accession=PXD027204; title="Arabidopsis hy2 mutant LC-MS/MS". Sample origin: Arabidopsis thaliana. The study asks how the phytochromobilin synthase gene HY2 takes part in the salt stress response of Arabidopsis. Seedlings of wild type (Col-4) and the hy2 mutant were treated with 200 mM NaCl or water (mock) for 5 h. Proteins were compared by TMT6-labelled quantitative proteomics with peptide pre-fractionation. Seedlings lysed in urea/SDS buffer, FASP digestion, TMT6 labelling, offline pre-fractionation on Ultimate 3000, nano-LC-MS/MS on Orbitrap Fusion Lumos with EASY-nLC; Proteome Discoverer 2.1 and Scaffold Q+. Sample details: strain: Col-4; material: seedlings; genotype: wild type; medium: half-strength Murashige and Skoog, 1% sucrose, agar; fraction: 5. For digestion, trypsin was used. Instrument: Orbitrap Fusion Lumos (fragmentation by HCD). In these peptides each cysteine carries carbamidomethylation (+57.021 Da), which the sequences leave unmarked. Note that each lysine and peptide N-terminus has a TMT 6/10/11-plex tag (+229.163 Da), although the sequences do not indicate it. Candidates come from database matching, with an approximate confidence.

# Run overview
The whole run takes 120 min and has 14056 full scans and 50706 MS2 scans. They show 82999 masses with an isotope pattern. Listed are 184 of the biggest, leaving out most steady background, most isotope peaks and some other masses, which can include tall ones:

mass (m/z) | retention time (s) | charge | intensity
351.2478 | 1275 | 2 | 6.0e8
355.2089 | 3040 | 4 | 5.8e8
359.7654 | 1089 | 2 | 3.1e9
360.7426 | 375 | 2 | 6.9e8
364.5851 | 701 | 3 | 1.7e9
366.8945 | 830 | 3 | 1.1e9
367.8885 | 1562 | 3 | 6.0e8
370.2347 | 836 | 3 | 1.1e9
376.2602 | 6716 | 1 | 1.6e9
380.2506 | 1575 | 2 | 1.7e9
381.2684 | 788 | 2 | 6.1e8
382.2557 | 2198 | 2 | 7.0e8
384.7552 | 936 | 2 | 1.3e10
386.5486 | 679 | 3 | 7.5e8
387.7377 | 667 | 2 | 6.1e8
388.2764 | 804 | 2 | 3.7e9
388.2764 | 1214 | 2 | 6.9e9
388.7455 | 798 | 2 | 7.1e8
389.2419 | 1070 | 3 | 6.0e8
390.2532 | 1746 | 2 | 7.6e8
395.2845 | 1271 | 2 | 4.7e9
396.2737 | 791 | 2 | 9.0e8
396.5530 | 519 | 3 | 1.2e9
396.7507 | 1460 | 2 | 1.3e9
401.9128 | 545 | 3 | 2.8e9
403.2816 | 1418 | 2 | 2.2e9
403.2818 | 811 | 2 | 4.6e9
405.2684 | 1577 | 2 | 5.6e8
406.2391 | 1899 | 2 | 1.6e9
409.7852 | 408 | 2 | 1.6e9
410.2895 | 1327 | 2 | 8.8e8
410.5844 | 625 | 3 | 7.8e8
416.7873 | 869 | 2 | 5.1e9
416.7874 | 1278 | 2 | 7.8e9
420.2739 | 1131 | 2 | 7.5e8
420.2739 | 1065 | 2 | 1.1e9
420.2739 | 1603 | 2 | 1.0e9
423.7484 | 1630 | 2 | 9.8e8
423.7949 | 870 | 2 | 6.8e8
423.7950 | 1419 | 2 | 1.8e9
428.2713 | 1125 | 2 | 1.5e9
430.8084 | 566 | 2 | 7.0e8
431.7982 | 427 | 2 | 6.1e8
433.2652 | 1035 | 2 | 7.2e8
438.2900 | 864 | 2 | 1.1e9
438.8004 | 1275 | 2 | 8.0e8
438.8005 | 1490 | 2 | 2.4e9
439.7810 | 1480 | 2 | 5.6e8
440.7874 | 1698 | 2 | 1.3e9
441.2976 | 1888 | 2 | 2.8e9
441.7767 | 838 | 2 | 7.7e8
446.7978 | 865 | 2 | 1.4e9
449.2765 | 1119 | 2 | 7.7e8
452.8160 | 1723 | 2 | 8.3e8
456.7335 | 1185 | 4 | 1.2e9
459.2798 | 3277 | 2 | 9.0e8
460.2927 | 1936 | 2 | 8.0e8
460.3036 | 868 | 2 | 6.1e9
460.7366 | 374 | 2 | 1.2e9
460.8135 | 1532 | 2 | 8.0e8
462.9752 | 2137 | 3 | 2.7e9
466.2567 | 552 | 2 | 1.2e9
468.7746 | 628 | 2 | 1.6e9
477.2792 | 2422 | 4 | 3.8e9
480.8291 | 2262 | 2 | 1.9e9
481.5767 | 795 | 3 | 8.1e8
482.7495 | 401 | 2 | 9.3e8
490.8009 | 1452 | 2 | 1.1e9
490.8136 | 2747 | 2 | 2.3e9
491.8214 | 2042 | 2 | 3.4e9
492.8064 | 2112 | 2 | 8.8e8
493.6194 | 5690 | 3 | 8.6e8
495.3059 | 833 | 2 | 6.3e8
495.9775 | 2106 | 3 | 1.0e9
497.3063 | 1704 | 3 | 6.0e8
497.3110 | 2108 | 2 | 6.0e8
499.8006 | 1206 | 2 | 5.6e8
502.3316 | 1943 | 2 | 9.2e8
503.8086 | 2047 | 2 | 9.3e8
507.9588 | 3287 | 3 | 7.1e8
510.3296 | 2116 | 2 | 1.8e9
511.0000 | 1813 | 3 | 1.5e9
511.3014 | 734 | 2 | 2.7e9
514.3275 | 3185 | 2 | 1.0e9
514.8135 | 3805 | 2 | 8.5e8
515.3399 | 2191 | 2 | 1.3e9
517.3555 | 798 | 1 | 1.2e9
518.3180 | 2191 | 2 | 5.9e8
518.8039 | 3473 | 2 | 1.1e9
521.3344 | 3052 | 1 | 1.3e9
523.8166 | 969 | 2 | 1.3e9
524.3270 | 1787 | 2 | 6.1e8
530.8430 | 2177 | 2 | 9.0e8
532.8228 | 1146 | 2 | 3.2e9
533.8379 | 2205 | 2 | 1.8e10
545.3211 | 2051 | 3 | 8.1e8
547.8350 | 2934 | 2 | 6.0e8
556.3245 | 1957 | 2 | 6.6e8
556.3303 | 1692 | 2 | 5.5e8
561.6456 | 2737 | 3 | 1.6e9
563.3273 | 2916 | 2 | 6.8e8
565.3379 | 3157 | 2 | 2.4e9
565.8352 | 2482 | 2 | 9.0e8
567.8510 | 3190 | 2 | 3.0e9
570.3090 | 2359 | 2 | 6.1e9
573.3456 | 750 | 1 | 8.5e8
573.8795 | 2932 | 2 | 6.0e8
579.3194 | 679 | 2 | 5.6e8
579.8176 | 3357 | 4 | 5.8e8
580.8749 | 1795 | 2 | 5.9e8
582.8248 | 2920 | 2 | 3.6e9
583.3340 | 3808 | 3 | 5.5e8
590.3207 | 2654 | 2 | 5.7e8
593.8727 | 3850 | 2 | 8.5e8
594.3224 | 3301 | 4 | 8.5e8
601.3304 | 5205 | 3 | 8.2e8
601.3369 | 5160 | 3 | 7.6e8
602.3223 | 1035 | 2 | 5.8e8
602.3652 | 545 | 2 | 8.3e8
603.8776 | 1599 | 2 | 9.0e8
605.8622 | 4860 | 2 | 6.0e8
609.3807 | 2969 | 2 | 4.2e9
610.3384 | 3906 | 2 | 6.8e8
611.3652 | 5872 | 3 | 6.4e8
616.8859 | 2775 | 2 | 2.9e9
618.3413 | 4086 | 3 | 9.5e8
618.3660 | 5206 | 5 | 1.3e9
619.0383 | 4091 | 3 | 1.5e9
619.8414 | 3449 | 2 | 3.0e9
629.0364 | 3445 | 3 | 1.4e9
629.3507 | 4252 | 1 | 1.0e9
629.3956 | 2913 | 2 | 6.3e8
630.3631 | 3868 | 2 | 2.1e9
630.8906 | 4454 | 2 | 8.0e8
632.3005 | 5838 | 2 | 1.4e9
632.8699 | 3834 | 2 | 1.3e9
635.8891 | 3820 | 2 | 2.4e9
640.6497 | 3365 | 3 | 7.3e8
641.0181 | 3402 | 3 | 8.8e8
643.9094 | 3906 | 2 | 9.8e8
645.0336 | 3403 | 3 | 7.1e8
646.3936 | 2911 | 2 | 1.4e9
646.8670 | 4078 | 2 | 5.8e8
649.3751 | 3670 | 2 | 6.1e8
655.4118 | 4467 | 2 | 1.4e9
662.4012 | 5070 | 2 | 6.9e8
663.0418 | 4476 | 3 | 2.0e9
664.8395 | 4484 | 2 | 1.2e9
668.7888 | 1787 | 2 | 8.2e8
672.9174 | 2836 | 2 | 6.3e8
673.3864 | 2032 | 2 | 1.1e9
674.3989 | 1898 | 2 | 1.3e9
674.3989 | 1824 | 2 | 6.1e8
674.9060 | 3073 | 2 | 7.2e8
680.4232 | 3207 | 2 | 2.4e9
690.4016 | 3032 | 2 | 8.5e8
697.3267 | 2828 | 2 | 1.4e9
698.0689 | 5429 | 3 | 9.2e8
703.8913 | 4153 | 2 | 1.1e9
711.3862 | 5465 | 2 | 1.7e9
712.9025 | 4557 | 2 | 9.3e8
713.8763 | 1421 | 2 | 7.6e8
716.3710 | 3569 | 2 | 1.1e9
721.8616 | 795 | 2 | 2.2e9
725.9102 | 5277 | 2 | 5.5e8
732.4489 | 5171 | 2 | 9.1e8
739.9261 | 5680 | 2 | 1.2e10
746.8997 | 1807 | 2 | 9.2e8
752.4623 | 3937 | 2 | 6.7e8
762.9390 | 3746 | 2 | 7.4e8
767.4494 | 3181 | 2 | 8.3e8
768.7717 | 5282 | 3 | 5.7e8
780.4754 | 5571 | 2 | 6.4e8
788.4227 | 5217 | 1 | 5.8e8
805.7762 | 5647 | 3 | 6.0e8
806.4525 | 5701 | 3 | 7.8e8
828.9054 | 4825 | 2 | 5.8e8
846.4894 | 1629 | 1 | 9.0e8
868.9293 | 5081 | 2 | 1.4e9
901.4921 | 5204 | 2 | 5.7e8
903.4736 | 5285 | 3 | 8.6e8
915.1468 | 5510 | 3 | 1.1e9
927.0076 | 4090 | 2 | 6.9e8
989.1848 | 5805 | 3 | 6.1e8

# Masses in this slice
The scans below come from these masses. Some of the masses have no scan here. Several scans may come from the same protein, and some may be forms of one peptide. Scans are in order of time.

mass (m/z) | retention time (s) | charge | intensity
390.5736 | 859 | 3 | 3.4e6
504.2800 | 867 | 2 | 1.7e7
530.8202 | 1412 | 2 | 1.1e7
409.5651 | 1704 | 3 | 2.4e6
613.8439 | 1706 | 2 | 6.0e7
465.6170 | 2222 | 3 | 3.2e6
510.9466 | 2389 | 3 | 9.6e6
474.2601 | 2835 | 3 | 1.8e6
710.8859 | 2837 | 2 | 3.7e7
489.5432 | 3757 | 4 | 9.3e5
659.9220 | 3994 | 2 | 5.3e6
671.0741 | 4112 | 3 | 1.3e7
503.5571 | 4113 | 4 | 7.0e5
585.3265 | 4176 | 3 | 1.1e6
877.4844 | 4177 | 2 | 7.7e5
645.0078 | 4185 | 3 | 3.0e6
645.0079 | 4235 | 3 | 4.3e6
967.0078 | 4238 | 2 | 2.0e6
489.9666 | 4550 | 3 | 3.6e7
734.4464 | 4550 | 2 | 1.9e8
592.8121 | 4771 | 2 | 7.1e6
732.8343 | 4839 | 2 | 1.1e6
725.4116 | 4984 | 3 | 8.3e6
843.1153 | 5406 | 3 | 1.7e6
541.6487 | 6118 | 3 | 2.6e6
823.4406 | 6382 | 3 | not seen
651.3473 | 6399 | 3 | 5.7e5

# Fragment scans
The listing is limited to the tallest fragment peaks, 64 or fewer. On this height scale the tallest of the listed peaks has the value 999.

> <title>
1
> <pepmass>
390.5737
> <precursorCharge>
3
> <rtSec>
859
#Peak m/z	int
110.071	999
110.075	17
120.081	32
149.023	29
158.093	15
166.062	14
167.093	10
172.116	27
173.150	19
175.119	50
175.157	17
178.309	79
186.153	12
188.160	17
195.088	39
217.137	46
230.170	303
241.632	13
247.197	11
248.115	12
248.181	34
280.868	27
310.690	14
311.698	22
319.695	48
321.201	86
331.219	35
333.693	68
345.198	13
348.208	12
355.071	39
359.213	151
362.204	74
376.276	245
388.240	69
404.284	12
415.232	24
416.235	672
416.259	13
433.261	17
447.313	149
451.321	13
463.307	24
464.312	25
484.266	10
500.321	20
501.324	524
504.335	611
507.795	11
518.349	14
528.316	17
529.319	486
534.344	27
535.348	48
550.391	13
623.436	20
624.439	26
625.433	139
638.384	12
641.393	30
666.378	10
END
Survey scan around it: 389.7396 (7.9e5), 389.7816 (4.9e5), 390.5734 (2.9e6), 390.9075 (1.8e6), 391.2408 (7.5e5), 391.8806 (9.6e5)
Ranked matches:
* EGIHGAK | 0.99
Protein: Uncharacterized protein (C24_LOCUS8954, A0A5S9X1S9)
Identified fragments: 110.071 (immonium H), 416.235 (b2), 504.335 (y3), 501.324 (a3), 529.319 (b3), 230.170 (whole tag), 376.276 (y1), 359.213 (b1), 447.313 (y2), 321.201 (y4++), 362.204 (b5++), 388.240 (a2), 333.693 (b4++), 195.088 (int(HG)), 331.219 (a1), 641.393 (y4), 638.384 (a4), 167.093 (int(HG-CO)), 666.378 (b4)

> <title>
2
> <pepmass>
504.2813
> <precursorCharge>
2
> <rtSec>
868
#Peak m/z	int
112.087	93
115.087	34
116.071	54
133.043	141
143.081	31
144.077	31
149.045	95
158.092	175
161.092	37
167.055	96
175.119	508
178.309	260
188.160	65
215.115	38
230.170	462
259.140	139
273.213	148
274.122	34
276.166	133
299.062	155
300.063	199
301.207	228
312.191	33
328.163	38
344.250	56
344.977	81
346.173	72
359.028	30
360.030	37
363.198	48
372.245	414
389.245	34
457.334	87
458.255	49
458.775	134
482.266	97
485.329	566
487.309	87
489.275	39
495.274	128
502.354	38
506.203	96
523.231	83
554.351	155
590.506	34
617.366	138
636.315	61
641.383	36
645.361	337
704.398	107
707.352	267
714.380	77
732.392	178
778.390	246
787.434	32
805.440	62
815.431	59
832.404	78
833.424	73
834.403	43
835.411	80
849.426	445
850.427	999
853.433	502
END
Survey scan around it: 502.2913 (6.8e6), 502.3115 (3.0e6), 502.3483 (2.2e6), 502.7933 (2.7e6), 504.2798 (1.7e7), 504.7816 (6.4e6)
Ranked matches:
* AALCSTR | 0.99
Protein: AP-1 complex subunit gamma-1 (GAMMA-ADR, Q84K16)
Identified fragments: 485.329 (b3), 175.119 (y1), 230.170 (whole tag), 372.245 (b2), 645.361 (b4), 707.352 (y6), 301.207 (b1), 732.392 (b5), 158.092 (y1-NH3), 273.213 (a1), 133.043 (immonium C(cam)), 259.140 (y2-NH3), 617.366 (a4), 276.166 (y2), 495.274 (prec-H2O++), 704.398 (a5), 506.203 (y4-NH3), 112.087 (immonium R-NH3), 457.334 (a3), 523.231 (y4), 714.380 (b5-H2O), 346.173 (y3-NH3), 636.315 (y5), 815.431 (b6-H2O), 344.250 (a2), 363.198 (y3), 274.122 (int(LC))

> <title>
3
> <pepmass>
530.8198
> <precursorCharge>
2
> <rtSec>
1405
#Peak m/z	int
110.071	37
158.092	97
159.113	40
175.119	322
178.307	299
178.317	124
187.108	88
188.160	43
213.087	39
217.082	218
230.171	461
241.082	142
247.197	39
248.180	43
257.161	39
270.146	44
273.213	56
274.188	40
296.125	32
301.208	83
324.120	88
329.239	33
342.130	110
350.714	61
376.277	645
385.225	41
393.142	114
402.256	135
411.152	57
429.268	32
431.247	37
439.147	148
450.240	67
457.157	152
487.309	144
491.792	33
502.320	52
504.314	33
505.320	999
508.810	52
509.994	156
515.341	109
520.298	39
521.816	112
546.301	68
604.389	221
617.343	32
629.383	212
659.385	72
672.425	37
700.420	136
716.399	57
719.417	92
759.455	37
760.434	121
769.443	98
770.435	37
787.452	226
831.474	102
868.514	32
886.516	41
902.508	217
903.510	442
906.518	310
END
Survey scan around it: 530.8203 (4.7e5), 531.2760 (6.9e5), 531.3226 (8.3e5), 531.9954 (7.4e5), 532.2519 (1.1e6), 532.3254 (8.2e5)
Ranked matches:
* ATINASVR | 0.99
Protein: Pyruvate dehydrogenase E1 component subunit beta-1, mitochondrial (PDH2, Q38799)
Identified fragments: 230.171 (whole tag), 175.119 (y1), 787.452 (b6), 629.383 (b4), 700.420 (b5), 402.256 (b2), 760.434 (y7), 521.816 (prec-H2O++), 515.341 (b3), 769.443 (b6-H2O), 158.092 (y1-NH3), 301.208 (b1), 659.385 (y6), 546.301 (y5), 273.213 (a1), 886.516 (b7), 274.188 (y2), 257.161 (y2-NH3), 672.425 (a5), 759.455 (a6), 868.514 (b7-H2O)

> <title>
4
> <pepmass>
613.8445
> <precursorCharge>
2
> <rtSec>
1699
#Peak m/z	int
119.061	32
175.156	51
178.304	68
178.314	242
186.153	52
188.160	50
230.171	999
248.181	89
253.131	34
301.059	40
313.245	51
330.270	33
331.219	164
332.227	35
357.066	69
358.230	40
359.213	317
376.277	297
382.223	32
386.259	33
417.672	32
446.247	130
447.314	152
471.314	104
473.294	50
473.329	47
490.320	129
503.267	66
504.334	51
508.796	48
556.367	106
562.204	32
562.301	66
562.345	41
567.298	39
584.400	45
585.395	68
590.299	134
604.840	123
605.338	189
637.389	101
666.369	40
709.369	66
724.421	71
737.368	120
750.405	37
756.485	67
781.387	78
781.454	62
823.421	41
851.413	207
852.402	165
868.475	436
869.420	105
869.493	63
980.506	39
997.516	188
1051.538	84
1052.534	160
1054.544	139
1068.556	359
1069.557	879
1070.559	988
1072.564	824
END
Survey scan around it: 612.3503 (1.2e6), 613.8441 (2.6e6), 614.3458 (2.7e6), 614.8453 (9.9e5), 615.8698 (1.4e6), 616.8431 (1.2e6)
Ranked matches:
* ESGSFNK | 0.99
Protein: LIM domain-containing protein WLIM2b (WLIM2B, Q9M047)
Identified fragments: 230.171 (whole tag), 868.475 (y6), 359.213 (b1), 376.277 (y1), 851.413 (b6), 331.219 (a1), 590.299 (b4), 446.247 (b2), 490.320 (y2), 604.840 (prec-H2O++), 737.368 (b5), 637.389 (y3), 724.421 (y4), 709.369 (a5), 562.301 (a4), 503.267 (b3), 473.294 (y2-NH3), 823.421 (a6), 382.223 (y5-H2O++)

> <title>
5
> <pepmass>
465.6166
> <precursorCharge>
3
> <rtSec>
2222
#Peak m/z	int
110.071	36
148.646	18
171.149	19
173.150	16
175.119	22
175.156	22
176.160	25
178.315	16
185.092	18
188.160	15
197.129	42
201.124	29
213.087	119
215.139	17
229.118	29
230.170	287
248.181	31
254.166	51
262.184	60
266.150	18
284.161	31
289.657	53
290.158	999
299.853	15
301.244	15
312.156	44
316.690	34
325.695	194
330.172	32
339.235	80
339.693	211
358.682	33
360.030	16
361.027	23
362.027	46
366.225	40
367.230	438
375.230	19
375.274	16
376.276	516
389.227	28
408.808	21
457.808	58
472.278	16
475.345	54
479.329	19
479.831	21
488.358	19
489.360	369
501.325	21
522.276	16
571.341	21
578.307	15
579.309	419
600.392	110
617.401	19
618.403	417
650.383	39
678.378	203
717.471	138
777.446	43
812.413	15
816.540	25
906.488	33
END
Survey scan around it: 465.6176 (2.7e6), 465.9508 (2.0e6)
Ranked matches:
* HPDVVEIK | 0.90
Protein: Mitogen-activated protein kinase 8 (MPK8, Q9LM33) (or a close relative)
Identified fragments: 290.158 (b3++), 376.276 (y1), 367.230 (b1), 579.309 (b3), 618.403 (y3), 489.360 (y2), 230.170 (whole tag), 339.693 (b4++), 678.378 (b4), 717.471 (y4), 213.087 (int(PD)), 600.392 (y3-H2O), 339.235 (a1), 312.156 (int(PDV)), 777.446 (b5), 650.383 (a4), 110.071 (immonium H), 906.488 (b6), 229.118 (int(VE)), 201.124 (int(VE-CO)), 389.227 (b5++), 816.540 (y5), 185.092 (int(PD-CO))

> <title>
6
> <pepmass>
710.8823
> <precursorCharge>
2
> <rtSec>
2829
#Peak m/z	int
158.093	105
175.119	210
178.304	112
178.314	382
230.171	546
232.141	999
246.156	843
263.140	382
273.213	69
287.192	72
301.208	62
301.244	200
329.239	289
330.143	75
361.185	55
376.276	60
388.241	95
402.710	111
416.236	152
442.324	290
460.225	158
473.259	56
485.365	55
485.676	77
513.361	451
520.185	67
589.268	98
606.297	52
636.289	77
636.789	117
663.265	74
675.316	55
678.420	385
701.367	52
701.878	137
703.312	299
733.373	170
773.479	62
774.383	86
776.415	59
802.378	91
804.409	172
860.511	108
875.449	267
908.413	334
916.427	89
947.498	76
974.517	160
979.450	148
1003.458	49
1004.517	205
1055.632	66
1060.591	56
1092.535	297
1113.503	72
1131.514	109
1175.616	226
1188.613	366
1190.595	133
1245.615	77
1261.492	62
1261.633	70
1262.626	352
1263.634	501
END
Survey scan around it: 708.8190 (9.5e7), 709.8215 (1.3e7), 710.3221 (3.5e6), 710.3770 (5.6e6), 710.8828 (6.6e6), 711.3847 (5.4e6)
Ranked matches:
* VLAPYSAEDAR | 0.90
Protein: Pyruvate dehydrogenase E1 component subunit beta-1, mitochondrial (PDH2, Q38799)
Identified fragments: 246.156 (y2), 230.171 (whole tag), 513.361 (b3), 908.413 (y8), 1092.535 (y10), 442.324 (b2), 329.239 (b1), 1175.616 (b9), 175.119 (y1), 301.244 (a1), 979.450 (y9), 701.878 (prec-H2O++), 860.511 (b6), 158.093 (y1-NH3), 663.265 (int(PYSAED)), 773.479 (b5), 1060.591 (b8), 361.185 (y3), 485.365 (a3)
Likely co-fragmented peptide: GEGPYAAVVDGR [z=2] - 232.141 (y2), 416.236 (b2), 473.259 (b3), 733.373 (b5), 804.409 (b6), 875.449 (b7), 947.498 (y9), 974.517 (b8), 1004.517 (y10), 1188.613 (b10)

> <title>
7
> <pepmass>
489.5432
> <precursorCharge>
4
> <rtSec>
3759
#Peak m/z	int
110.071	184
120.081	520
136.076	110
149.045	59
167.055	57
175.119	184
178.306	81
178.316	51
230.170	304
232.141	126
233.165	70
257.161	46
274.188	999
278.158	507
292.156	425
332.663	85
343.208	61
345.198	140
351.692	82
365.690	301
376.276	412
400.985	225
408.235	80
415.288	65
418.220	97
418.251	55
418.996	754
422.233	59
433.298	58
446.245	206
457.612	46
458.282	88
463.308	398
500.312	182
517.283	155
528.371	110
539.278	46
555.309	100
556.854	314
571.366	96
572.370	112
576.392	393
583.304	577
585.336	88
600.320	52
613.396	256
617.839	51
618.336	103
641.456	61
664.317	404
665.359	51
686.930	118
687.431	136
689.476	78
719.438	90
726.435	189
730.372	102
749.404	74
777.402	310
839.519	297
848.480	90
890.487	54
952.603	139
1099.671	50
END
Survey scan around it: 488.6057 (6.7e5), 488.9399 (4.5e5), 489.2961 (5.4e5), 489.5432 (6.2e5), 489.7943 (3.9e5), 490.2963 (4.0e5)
Ranked matches:
* DTHFILGKPVDVR | 0.99
Protein: RNA-binding protein 1 (RBP1, Q9C652)
Identified fragments: 274.188 (y2), 583.304 (b3), 120.081 (immonium F), 292.156 (b3++), 556.854 (y8++), 230.170 (whole tag), 365.690 (b4++), 613.396 (y9++), 446.245 (b2), 110.071 (immonium H), 175.119 (y1), 500.312 (y7++), 345.198 (b1), 687.431 (y10++ isotope), 686.930 (y10++), 528.371 (int(LGK)), 730.372 (b4), 555.309 (a3), 585.336 (y5), 415.288 (int(GK)), 641.456 (int(ILGK)), 422.233 (b5++), 418.251 (a2), 457.612 (b8+++), 257.161 (y2-NH3)

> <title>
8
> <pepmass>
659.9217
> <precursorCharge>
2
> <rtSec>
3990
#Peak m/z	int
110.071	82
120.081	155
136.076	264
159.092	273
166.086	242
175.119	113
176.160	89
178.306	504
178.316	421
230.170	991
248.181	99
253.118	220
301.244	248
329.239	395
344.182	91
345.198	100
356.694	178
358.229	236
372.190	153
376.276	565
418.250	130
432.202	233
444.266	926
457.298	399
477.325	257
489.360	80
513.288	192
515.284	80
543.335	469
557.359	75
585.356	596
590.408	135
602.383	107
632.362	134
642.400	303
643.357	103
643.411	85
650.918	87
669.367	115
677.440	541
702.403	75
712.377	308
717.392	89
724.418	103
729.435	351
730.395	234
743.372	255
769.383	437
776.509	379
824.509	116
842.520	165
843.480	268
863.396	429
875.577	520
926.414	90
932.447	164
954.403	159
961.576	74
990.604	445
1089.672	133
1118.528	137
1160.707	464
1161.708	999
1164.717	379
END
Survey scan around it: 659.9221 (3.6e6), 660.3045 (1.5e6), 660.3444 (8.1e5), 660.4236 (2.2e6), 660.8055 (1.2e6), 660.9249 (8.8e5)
Ranked matches:
* VDVVSLTK | 0.99
Protein: RNA polymerase subunit (Q8LD68)
Identified fragments: 230.170 (whole tag), 444.266 (b2), 376.276 (y1), 677.440 (y4), 875.577 (y6), 543.335 (b3), 990.604 (y7), 329.239 (b1), 776.509 (y5), 729.435 (b5), 642.400 (b4), 477.325 (y2), 301.244 (a1), 842.520 (b6), 590.408 (y3), 824.509 (b6-H2O), 650.918 (prec-H2O++)

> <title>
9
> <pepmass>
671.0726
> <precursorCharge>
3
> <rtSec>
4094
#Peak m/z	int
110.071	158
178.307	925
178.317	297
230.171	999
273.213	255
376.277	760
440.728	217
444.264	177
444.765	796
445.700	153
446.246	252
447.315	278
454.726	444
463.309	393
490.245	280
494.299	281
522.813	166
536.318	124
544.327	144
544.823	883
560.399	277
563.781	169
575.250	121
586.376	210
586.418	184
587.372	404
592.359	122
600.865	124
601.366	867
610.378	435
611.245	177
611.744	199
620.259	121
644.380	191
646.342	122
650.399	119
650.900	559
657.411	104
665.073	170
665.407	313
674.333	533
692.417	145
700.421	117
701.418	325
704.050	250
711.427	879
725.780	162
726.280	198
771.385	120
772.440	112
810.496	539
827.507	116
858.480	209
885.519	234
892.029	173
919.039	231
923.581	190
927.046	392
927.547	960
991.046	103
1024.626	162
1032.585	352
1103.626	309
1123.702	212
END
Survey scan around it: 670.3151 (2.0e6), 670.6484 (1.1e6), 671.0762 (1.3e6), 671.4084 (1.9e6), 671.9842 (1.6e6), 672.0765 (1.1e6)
Ranked matches:
* EGKDVTIVTFSK | 0.99
Protein: Pyruvate dehydrogenase E1 component subunit beta-1, mitochondrial (PDH2, Q38799)
Identified fragments: 230.171 (whole tag), 544.823 (b6++), 711.427 (y4), 601.366 (b7++), 444.765 (b4++), 376.277 (y1), 650.900 (b8++), 810.496 (y5), 610.378 (y3), 463.309 (y2), 701.418 (b9++), 665.407 (prec-NH3+++), 494.299 (b5++), 1123.702 (y8), 923.581 (y6), 665.073 (prec-H2O+++), 1024.626 (y7), 692.417 (b9-H2O++)

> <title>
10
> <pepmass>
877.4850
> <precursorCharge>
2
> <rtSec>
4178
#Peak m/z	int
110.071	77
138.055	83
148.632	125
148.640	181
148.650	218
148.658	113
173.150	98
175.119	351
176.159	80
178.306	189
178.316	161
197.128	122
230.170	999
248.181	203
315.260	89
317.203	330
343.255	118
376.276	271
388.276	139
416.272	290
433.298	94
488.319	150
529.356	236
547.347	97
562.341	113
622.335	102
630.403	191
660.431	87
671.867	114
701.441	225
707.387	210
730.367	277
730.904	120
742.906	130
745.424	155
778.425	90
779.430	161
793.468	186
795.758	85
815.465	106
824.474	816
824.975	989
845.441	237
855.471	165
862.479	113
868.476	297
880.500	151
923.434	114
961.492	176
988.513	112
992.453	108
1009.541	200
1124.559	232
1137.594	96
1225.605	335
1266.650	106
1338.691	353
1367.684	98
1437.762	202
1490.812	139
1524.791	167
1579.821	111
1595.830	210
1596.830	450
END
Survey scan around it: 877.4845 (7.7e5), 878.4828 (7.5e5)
Ranked matches:
* SVLTYSEQETLVR | 0.99
Protein: AP-1 complex subunit gamma-1 (GAMMA-ADR, Q84K16)
Identified fragments: 230.170 (whole tag), 1338.691 (y11), 175.119 (y1), 1225.605 (y10), 317.203 (b1), 868.476 (prec-H2O++), 416.272 (b2), 529.356 (b3), 1124.559 (y9), 1437.762 (y12), 1009.541 (b7), 630.403 (b4), 793.468 (b5), 961.492 (y8), 745.424 (y6), 880.500 (b6), 488.319 (y4), 388.276 (a2), 862.479 (b6-H2O), 1266.650 (b9), 1367.684 (b10), 1137.594 (b8)

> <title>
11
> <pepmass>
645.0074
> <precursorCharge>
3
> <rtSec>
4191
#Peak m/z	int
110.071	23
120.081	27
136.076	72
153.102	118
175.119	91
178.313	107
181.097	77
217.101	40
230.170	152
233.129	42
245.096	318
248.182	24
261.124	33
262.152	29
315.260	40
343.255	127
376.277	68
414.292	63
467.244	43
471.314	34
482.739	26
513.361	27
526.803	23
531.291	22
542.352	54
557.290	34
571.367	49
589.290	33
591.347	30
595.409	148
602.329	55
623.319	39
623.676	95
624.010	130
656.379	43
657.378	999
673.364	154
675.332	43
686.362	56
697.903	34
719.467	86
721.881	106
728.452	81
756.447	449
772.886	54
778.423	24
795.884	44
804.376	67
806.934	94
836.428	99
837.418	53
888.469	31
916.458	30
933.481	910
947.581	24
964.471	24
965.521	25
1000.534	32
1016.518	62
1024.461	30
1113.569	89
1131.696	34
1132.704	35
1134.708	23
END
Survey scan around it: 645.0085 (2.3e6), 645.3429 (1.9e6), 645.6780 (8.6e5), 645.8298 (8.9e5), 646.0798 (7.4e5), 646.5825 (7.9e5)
Ranked matches:
* IAGADVPM[+15.9949]PYAANLER | 0.99
Protein: Pyruvate dehydrogenase E1 component subunit beta-1, mitochondrial (PDH2, Q38799)
Identified fragments: 657.378 (b5), 933.481 (y8), 756.447 (b6), 245.096 (int(PM[+15.9949])), 673.364 (y6), 230.170 (whole tag), 624.010 (prec-CH4SO+++ isotope), 343.255 (b1), 836.428 (y7), 623.676 (prec-CH4SO+++), 175.119 (y1), 1113.569 (y10-CH4SO), 728.452 (a6), 136.076 (immonium Y), 414.292 (b2), 1016.518 (y9-CH4SO), 602.329 (y5), 542.352 (b4), 795.884 (y15++), 467.244 (y8++), 233.129 (int(PY-CO)), 217.101 (int(PM[+15.9949]-CO)), 315.260 (a1), 471.314 (b3), 557.290 (y10-CH4SO++), 261.124 (int(PY)), 589.290 (y10++), 1000.534 (b8), 916.458 (y8-NH3), 531.291 (y4)

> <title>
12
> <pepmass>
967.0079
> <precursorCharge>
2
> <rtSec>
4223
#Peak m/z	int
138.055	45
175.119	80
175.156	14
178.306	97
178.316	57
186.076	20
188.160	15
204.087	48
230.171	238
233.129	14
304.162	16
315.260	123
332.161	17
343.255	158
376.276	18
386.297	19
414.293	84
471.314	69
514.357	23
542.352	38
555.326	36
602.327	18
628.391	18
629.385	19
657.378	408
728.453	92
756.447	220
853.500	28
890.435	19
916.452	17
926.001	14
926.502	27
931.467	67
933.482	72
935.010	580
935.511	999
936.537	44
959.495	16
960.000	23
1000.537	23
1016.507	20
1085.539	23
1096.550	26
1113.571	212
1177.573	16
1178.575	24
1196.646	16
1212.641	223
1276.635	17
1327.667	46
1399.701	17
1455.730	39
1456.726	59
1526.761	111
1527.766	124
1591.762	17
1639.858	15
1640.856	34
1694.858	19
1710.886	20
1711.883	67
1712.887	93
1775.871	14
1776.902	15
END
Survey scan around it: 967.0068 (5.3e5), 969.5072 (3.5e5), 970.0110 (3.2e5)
Same neutral mass as scan 11, at another charge. Shared peaks include scan 11's b3, b4, b5, b6, b8, y1, y5 and y8.
Ranked matches:
* IAGADVPM[+15.9949]PYAANLER | 0.99
Protein: Pyruvate dehydrogenase E1 component subunit beta-1, mitochondrial (PDH2, Q38799)
Identified fragments: 935.511 (prec-CH4SO++ isotope), 935.010 (prec-CH4SO++), 657.378 (b5), 230.171 (whole tag), 1212.641 (y11-CH4SO), 756.447 (b6), 1113.571 (y10-CH4SO), 343.255 (b1), 1527.766 (y15-CH4SO isotope), 315.260 (a1), 1526.761 (y15-CH4SO), 728.453 (a6), 414.293 (b2), 175.119 (y1), 933.482 (y8), 471.314 (b3), 1456.726 (y14-CH4SO isotope), 1327.667 (y12-CH4SO), 936.537 (b8-CH4SO), 1455.730 (y14-CH4SO), 542.352 (b4), 853.500 (b7), 1178.575 (y10 isotope), 1000.537 (b8), 514.357 (a4), 386.297 (a2), 629.385 (a5), 602.327 (y5), 332.161 (int(PYA)), 1276.635 (y11), 916.452 (y8-NH3), 304.162 (y2), 1196.646 (b10-CH4SO), 1177.573 (y10)

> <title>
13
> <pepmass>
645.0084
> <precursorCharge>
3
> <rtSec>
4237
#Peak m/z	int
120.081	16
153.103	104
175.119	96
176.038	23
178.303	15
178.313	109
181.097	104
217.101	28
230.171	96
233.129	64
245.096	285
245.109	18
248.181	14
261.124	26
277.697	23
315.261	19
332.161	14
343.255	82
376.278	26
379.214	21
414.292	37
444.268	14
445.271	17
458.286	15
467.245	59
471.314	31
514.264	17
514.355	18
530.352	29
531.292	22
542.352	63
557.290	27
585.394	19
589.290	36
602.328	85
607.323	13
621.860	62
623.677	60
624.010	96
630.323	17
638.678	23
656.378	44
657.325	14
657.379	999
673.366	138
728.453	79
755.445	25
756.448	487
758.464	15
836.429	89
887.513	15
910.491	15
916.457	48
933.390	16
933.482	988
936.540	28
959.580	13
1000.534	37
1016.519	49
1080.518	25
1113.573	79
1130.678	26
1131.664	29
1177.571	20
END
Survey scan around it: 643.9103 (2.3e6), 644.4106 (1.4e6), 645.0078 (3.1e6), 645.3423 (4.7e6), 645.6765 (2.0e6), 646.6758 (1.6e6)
Same neutral mass as scan 12, at another charge and at about the same time. The peaks in common include that scan's b4, b5, b6, b8, y1, y5, y8 and y10.
Ranked matches:
* IAGADVPM[+15.9949]PYAANLER | 0.99
Protein: Pyruvate dehydrogenase E1 component subunit beta-1, mitochondrial (PDH2, Q38799)
Identified fragments: 657.379 (b5), 933.482 (y8), 756.448 (b6), 245.096 (int(PM[+15.9949])), 673.366 (y6), 175.119 (y1), 230.171 (whole tag), 624.010 (prec-CH4SO+++ isotope), 836.429 (y7), 602.328 (y5), 343.255 (b1), 728.453 (a6), 1113.573 (y10-CH4SO), 233.129 (int(PY-CO)), 542.352 (b4), 623.677 (prec-CH4SO+++), 467.245 (y8++), 1016.519 (y9-CH4SO), 916.457 (y8-NH3), 414.292 (b2), 1000.534 (b8), 589.290 (y10++), 471.314 (b3), 936.540 (b8-CH4SO), 217.101 (int(PM[+15.9949]-CO)), 557.290 (y10-CH4SO++), 261.124 (int(PY)), 1080.518 (y9), 531.292 (y4), 1177.571 (y10), 315.261 (a1), 514.355 (a4), 514.264 (y4-NH3), 630.323 (int(PYAANL)), 332.161 (int(PYA))

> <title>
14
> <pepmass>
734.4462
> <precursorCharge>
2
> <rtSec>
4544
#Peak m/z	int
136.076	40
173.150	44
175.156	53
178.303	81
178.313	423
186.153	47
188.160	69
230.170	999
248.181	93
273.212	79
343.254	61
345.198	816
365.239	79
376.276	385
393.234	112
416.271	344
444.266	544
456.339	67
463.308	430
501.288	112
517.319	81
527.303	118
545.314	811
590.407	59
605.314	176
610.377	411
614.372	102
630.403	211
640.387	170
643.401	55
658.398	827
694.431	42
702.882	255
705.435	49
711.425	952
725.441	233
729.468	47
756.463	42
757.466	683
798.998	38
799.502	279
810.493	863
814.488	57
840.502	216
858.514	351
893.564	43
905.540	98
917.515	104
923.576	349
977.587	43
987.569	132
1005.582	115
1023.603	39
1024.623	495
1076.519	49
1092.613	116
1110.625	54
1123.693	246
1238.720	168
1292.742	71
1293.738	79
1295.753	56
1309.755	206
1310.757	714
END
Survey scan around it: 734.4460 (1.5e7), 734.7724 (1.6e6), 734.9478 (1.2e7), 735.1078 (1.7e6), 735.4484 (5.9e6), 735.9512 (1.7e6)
Compared with scan 9, the neutral mass is about 543.32 Da lighter. Recurring here: that scan's y1, y2, y3, y4, y5, y6, y7 and y8.
Ranked matches:
* DVTIVTFSK | 0.99
Protein: Pyruvate dehydrogenase E1 component subunit beta-1, mitochondrial (PDH2, Q38799)
Identified fragments: 230.170 (whole tag), 711.425 (y4), 810.493 (y5), 658.398 (b4), 345.198 (b1), 545.314 (b3), 757.466 (b5), 444.266 (b2), 1024.623 (y7), 463.308 (y2), 610.377 (y3), 376.276 (y1), 858.514 (b6), 923.576 (y6), 416.271 (a2), 1123.693 (y8), 725.441 (prec-H2O++), 840.502 (b6-H2O), 630.403 (a4), 640.387 (b4-H2O), 987.569 (b7-H2O), 527.303 (b3-H2O), 1092.613 (b8), 1005.582 (b7), 517.319 (a3), 729.468 (a5), 977.587 (a7)

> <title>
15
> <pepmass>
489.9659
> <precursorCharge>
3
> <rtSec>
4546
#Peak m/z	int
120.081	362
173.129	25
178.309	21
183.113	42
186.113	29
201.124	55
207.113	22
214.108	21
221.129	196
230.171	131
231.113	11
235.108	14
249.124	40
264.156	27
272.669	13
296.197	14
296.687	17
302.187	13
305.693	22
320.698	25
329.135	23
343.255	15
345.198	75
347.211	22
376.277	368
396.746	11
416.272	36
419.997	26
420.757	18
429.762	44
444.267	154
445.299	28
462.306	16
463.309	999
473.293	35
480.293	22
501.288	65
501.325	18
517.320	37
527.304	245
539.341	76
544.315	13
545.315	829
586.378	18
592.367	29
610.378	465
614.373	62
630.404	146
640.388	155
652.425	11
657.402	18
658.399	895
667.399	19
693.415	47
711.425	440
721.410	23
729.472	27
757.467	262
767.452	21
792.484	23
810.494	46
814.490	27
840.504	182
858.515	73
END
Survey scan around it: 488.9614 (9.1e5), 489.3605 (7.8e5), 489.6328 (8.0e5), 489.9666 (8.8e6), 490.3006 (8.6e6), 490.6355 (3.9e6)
The same neutral mass as scan 14, in a different charge state and at about the same time. The peaks in common include that scan's b4, b5, b6, y1, y2, y3, y4 and y5.
Ranked matches:
* DVTIVTFSK | 0.99
Protein: Pyruvate dehydrogenase E1 component subunit beta-1, mitochondrial (PDH2, Q38799)
Identified fragments: 463.309 (y2), 658.399 (b4), 545.315 (b3), 610.378 (y3), 711.425 (y4), 376.277 (y1), 120.081 (immonium F), 757.467 (b5), 527.304 (b3-H2O), 221.129 (int(TF-CO)), 840.504 (b6-H2O), 640.388 (b4-H2O), 444.267 (b2), 630.404 (a4), 230.171 (whole tag), 345.198 (b1), 858.515 (b6), 201.124 (int(VT)), 693.415 (y4-H2O), 810.494 (y5), 183.113 (int(VT-H2O)), 249.124 (int(TF)), 517.320 (a3), 416.272 (a2), 592.367 (y3-H2O), 445.299 (y2-H2O), 729.472 (a5), 173.129 (int(VT-CO)), 792.484 (y5-H2O), 347.211 (y4-H2O++), 305.693 (y3++), 207.113 (int(FS-CO)), 296.687 (y3-H2O++), 235.108 (int(FS)), 396.746 (y5-H2O++), 231.113 (int(TF-H2O))

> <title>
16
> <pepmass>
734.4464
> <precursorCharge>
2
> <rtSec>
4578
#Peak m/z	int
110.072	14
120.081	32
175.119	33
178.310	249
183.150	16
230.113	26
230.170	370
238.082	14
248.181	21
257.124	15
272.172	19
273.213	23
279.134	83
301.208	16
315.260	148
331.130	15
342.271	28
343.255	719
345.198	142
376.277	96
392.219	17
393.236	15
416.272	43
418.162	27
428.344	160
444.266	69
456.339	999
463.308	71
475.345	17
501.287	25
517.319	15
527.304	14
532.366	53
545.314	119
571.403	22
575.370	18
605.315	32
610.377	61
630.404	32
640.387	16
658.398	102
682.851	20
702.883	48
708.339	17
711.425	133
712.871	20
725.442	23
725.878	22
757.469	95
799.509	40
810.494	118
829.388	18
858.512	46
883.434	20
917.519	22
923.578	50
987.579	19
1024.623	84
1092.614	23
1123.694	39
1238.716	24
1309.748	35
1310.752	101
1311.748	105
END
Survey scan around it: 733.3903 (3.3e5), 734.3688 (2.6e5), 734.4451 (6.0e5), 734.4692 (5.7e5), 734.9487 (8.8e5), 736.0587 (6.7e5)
The same precursor as scan 14. The peaks in common include scan 14's y1, y2, y3, y4, y5, y6, y7 and y8.
Ranked matches:
* DVTIVTFSK | 0.99
Protein: Pyruvate dehydrogenase E1 component subunit beta-1, mitochondrial (PDH2, Q38799)
Identified fragments: 230.170 (whole tag), 345.198 (b1), 711.425 (y4), 545.314 (b3), 810.494 (y5), 658.398 (b4), 376.277 (y1), 757.469 (b5), 1024.623 (y7), 463.308 (y2), 444.266 (b2), 610.377 (y3), 923.578 (y6), 858.512 (b6), 416.272 (a2), 1123.694 (y8), 630.404 (a4), 120.081 (immonium F), 1092.614 (b8), 725.442 (prec-H2O++), 987.579 (b7-H2O), 640.387 (b4-H2O), 517.319 (a3), 527.304 (b3-H2O)

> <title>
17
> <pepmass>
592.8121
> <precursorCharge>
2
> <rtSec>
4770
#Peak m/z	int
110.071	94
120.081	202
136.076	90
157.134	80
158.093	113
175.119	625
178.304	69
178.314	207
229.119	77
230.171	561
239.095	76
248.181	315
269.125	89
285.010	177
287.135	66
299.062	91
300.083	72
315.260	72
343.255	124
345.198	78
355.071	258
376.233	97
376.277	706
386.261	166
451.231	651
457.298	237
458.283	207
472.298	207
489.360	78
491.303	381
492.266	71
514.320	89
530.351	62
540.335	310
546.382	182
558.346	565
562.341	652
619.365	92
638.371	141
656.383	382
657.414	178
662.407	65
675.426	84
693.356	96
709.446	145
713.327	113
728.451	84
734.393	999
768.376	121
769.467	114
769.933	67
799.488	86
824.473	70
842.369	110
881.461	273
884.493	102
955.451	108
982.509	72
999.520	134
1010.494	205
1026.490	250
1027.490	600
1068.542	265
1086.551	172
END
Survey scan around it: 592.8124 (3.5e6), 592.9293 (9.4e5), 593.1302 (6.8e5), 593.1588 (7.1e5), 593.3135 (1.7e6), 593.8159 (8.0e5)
Ranked matches:
* LEFDFER | 0.99
Protein: Mitogen-activated protein kinase 8 (MPK8, Q9LM33)
Identified fragments: 734.393 (b4), 451.231 (y3), 175.119 (y1), 230.171 (whole tag), 881.461 (b5), 472.298 (b2), 120.081 (immonium F), 343.255 (b1), 158.093 (y1-NH3), 713.327 (y5), 842.369 (y6), 619.365 (b3), 315.260 (a1), 287.135 (y2-NH3)

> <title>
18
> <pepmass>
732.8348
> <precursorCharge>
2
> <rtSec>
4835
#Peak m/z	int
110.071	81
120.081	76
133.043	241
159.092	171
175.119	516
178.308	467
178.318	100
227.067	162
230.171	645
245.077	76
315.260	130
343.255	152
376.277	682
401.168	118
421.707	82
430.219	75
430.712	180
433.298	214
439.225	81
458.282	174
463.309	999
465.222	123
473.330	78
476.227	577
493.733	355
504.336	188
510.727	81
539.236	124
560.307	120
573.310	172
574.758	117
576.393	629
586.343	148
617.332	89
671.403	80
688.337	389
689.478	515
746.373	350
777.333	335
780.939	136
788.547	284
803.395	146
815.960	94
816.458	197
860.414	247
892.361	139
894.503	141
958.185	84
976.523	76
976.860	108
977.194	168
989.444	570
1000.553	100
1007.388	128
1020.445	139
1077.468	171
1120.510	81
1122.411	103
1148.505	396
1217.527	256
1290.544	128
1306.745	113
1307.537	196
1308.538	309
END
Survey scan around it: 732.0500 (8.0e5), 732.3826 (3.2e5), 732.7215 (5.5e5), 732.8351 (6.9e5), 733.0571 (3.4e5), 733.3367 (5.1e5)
Ranked matches:
* IDDDWDWDR | 0.99
Protein: Protein EXECUTER 1, chloroplastic (EX1, Q93YW0)
Identified fragments: 230.171 (whole tag), 476.227 (y3), 989.444 (b6), 175.119 (y1), 688.337 (b4), 777.333 (y5), 458.282 (b2), 573.310 (b3), 159.092 (immonium W), 343.255 (b1), 892.361 (y6), 315.260 (a1), 1007.388 (y7), 1290.544 (b8), 1122.411 (y8)

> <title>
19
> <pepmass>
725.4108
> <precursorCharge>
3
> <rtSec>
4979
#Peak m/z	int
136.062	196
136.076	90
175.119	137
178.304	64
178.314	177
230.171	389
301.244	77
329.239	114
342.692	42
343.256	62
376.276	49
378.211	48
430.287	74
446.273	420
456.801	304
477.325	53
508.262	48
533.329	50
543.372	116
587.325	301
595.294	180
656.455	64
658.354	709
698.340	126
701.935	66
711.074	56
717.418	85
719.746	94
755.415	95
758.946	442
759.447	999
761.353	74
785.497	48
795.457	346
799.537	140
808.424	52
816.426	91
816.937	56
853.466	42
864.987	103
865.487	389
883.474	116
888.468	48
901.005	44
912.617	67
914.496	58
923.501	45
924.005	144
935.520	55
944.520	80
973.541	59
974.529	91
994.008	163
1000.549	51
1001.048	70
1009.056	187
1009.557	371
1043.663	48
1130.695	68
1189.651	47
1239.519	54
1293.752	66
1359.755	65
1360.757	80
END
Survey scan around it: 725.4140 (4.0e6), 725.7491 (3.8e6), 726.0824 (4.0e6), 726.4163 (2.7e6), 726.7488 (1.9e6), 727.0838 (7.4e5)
Ranked matches:
* VTILECVKDPDASIR | 0.90
Protein: AP-1 complex subunit gamma-1 (GAMMA-ADR, Q84K16)
Identified fragments: 658.354 (y6), 758.946 (b9++), 446.273 (y4), 230.171 (whole tag), 175.119 (y1), 543.372 (b3), 329.239 (b1), 864.987 (b11++), 719.746 (prec-NH3+++), 301.244 (a1), 430.287 (b2), 656.455 (b4), 914.496 (y14-H2O++), 785.497 (b5), 923.501 (y14++)
Likely co-fragmented peptide: LEDPAQYSMIGLKPR [z=3] - 587.325 (b3), 755.415 (b5), 799.537 (y5), 883.474 (b6), 912.617 (y6), 1043.663 (y7), 1130.695 (y8), 1293.752 (y9)

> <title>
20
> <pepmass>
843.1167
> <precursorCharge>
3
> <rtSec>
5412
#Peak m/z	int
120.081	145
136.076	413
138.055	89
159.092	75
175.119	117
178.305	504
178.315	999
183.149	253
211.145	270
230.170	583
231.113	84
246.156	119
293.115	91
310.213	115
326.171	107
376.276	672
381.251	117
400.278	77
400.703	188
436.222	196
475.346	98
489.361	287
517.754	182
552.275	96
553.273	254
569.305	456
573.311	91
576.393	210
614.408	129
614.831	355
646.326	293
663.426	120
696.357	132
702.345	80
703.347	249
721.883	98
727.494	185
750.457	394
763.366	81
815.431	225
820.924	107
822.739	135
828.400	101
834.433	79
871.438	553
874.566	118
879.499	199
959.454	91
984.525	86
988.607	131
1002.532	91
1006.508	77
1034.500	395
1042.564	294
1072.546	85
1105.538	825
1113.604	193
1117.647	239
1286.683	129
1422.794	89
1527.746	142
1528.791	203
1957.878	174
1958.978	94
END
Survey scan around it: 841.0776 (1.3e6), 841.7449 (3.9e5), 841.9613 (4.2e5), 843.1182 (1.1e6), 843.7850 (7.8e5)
Ranked matches:
* EATN[+0.9840]GPAYAPIVAYESSSLK | 0.95
Protein: AP-1 complex subunit gamma-1 (GAMMA-ADR, Q84K16)
Identified fragments: 1105.538 (b9), 376.276 (y1), 230.170 (whole tag), 871.438 (b7), 136.076 (immonium Y), 1034.500 (b8), 750.457 (y5), 1042.564 (y7), 646.326 (b4), 489.361 (y2), 703.347 (b5), 576.393 (y3), 879.499 (y6), 1113.604 (y8), 663.426 (y4), 381.251 (int(APIV)), 310.213 (int(PIV)), 1422.794 (y11), 1006.508 (a8)

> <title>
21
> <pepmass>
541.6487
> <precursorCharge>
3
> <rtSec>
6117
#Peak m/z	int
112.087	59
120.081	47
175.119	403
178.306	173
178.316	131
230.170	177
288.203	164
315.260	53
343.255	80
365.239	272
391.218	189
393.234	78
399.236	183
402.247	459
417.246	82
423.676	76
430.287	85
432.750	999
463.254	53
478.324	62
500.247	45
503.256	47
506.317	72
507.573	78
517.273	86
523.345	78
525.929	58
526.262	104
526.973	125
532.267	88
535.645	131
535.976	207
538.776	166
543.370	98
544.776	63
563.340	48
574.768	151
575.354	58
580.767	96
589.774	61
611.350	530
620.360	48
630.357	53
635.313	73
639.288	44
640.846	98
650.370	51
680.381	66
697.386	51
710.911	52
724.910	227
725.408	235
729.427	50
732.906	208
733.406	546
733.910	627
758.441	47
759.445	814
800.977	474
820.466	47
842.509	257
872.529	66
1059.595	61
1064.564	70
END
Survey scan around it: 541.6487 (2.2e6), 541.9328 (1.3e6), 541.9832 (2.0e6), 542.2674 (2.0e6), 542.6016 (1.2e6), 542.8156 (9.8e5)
Ranked matches: no reliable match

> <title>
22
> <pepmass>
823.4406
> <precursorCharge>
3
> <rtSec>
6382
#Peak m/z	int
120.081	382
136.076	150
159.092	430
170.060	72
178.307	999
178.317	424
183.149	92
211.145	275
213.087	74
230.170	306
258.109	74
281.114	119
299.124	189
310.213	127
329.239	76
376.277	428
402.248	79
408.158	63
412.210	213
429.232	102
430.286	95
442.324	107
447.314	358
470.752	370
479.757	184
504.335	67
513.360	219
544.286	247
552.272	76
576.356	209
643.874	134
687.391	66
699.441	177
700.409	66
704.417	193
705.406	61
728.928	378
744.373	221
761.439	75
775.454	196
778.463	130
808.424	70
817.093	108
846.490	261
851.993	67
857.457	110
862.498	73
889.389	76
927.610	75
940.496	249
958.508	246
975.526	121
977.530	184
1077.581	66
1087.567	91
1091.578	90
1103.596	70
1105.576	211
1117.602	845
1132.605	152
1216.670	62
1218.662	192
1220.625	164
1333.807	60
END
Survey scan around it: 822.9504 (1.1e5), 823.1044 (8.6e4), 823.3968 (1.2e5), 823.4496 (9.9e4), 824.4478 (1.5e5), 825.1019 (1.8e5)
Ranked matches:
* SSGPADLTFLFQEAAQEAK | 0.99
Protein: Uncharacterized protein AT4g32970 (At4g32970, O82639)
Identified fragments: 376.277 (y1), 120.081 (immonium F), 447.314 (y2), 230.170 (whole tag), 846.490 (y6), 940.496 (b8-H2O), 958.508 (b8), 744.373 (b6), 1105.576 (b9), 576.356 (y3), 775.454 (y5), 704.417 (y4), 1218.662 (b10), 479.757 (y7-NH3++), 975.526 (y7), 857.457 (b7), 430.286 (y2-NH3), 1087.567 (b9-H2O), 1103.596 (y8), 687.391 (y4-NH3), 1077.581 (a9)

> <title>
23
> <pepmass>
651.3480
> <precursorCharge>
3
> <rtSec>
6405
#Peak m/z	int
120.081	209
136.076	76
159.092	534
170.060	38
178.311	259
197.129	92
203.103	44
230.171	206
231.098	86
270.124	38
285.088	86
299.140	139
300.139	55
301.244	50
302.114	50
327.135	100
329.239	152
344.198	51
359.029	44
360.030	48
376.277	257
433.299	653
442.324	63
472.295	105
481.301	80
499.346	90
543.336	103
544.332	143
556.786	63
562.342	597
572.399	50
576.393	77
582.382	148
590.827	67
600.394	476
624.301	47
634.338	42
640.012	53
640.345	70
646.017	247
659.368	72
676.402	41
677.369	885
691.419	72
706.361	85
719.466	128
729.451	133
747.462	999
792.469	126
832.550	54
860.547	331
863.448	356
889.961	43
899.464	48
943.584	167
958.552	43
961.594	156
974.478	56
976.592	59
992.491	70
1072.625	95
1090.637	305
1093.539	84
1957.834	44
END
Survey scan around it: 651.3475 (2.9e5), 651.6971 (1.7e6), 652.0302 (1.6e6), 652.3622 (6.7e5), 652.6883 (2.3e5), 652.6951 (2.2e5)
Ranked matches: no peptide assigned
Seems to contain ions of: VLGTFITEWDEGK [z=3] - 376.277 (y1), 433.299 (y2), 442.324 (b2), 499.346 (b3), 562.342 (y3), 600.394 (b4), 677.369 (y4), 747.462 (b5), 860.547 (b6), 863.448 (y5), 961.594 (b7), 992.491 (y6), 1090.637 (b8), 1093.539 (y7)

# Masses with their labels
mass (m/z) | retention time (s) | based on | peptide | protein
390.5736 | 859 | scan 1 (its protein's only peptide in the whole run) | EGIHGAK | Uncharacterized protein (A0A5S9X1S9) (rests on one peptide)
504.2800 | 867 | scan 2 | AALCSTR | GAMMA-ADR
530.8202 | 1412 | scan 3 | ATINASVR | PDH2
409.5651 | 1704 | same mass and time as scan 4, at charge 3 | ESGSFNK | WLIM2B
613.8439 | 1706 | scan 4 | ESGSFNK | WLIM2B
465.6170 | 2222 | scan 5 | HPDVVEIK | MPK8 (or a close relative)
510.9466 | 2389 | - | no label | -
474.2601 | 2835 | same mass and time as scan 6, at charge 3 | VLAPYSAEDAR | PDH2
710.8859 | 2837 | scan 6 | VLAPYSAEDAR | PDH2
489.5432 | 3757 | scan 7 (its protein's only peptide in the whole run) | DTHFILGKPVDVR | RBP1 (rests on one peptide)
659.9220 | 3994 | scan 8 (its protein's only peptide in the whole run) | VDVVSLTK | RNA polymerase subunit (Q8LD68) (rests on one peptide)
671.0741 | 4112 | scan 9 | EGKDVTIVTFSK | PDH2
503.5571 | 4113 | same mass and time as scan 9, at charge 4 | EGKDVTIVTFSK | PDH2
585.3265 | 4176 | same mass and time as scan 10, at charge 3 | SVLTYSEQETLVR | GAMMA-ADR
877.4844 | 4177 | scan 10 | SVLTYSEQETLVR | GAMMA-ADR
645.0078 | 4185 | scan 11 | IAGADVPM[+15.9949]PYAANLER | PDH2
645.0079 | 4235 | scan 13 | IAGADVPM[+15.9949]PYAANLER | PDH2
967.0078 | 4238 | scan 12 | IAGADVPM[+15.9949]PYAANLER | PDH2
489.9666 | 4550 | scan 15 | DVTIVTFSK | PDH2
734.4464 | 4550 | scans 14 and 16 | DVTIVTFSK | PDH2
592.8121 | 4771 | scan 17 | LEFDFER | MPK8
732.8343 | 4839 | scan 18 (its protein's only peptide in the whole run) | IDDDWDWDR | EX1 (rests on one peptide)
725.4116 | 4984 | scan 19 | VTILECVKDPDASIR | GAMMA-ADR
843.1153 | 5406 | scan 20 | EATN[+0.9840]GPAYAPIVAYESSSLK | GAMMA-ADR
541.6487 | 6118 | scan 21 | no label | -
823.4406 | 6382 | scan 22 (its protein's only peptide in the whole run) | SSGPADLTFLFQEAAQEAK | Uncharacterized protein AT4g32970 (O82639) (rests on one peptide)
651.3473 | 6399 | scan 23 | no label | -

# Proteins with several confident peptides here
- Scans 2, 10, 19 and 20: 4 peptides of AP-1 complex subunit gamma-1 (GAMMA-ADR, Q84K16). These scans cover residues 160-166, 352-366, 466-478 and 751-770 of its 876 residues.
- Scans 3, 6, 9, 11, 12, 13, 14, 15 and 16: 5 peptides of Pyruvate dehydrogenase E1 component subunit beta-1, mitochondrial (PDH2, Q38799). These scans cover residues 177-187, 236-247, 280-287 and 327-342 of its 363 residues.
- Scans 5 and 17: 2 peptides of Mitogen-activated protein kinase 8 (MPK8, Q9LM33). These scans cover residues 160-167 and 413-419 of its 589 residues. 1 of the peptides could also come from a close relative.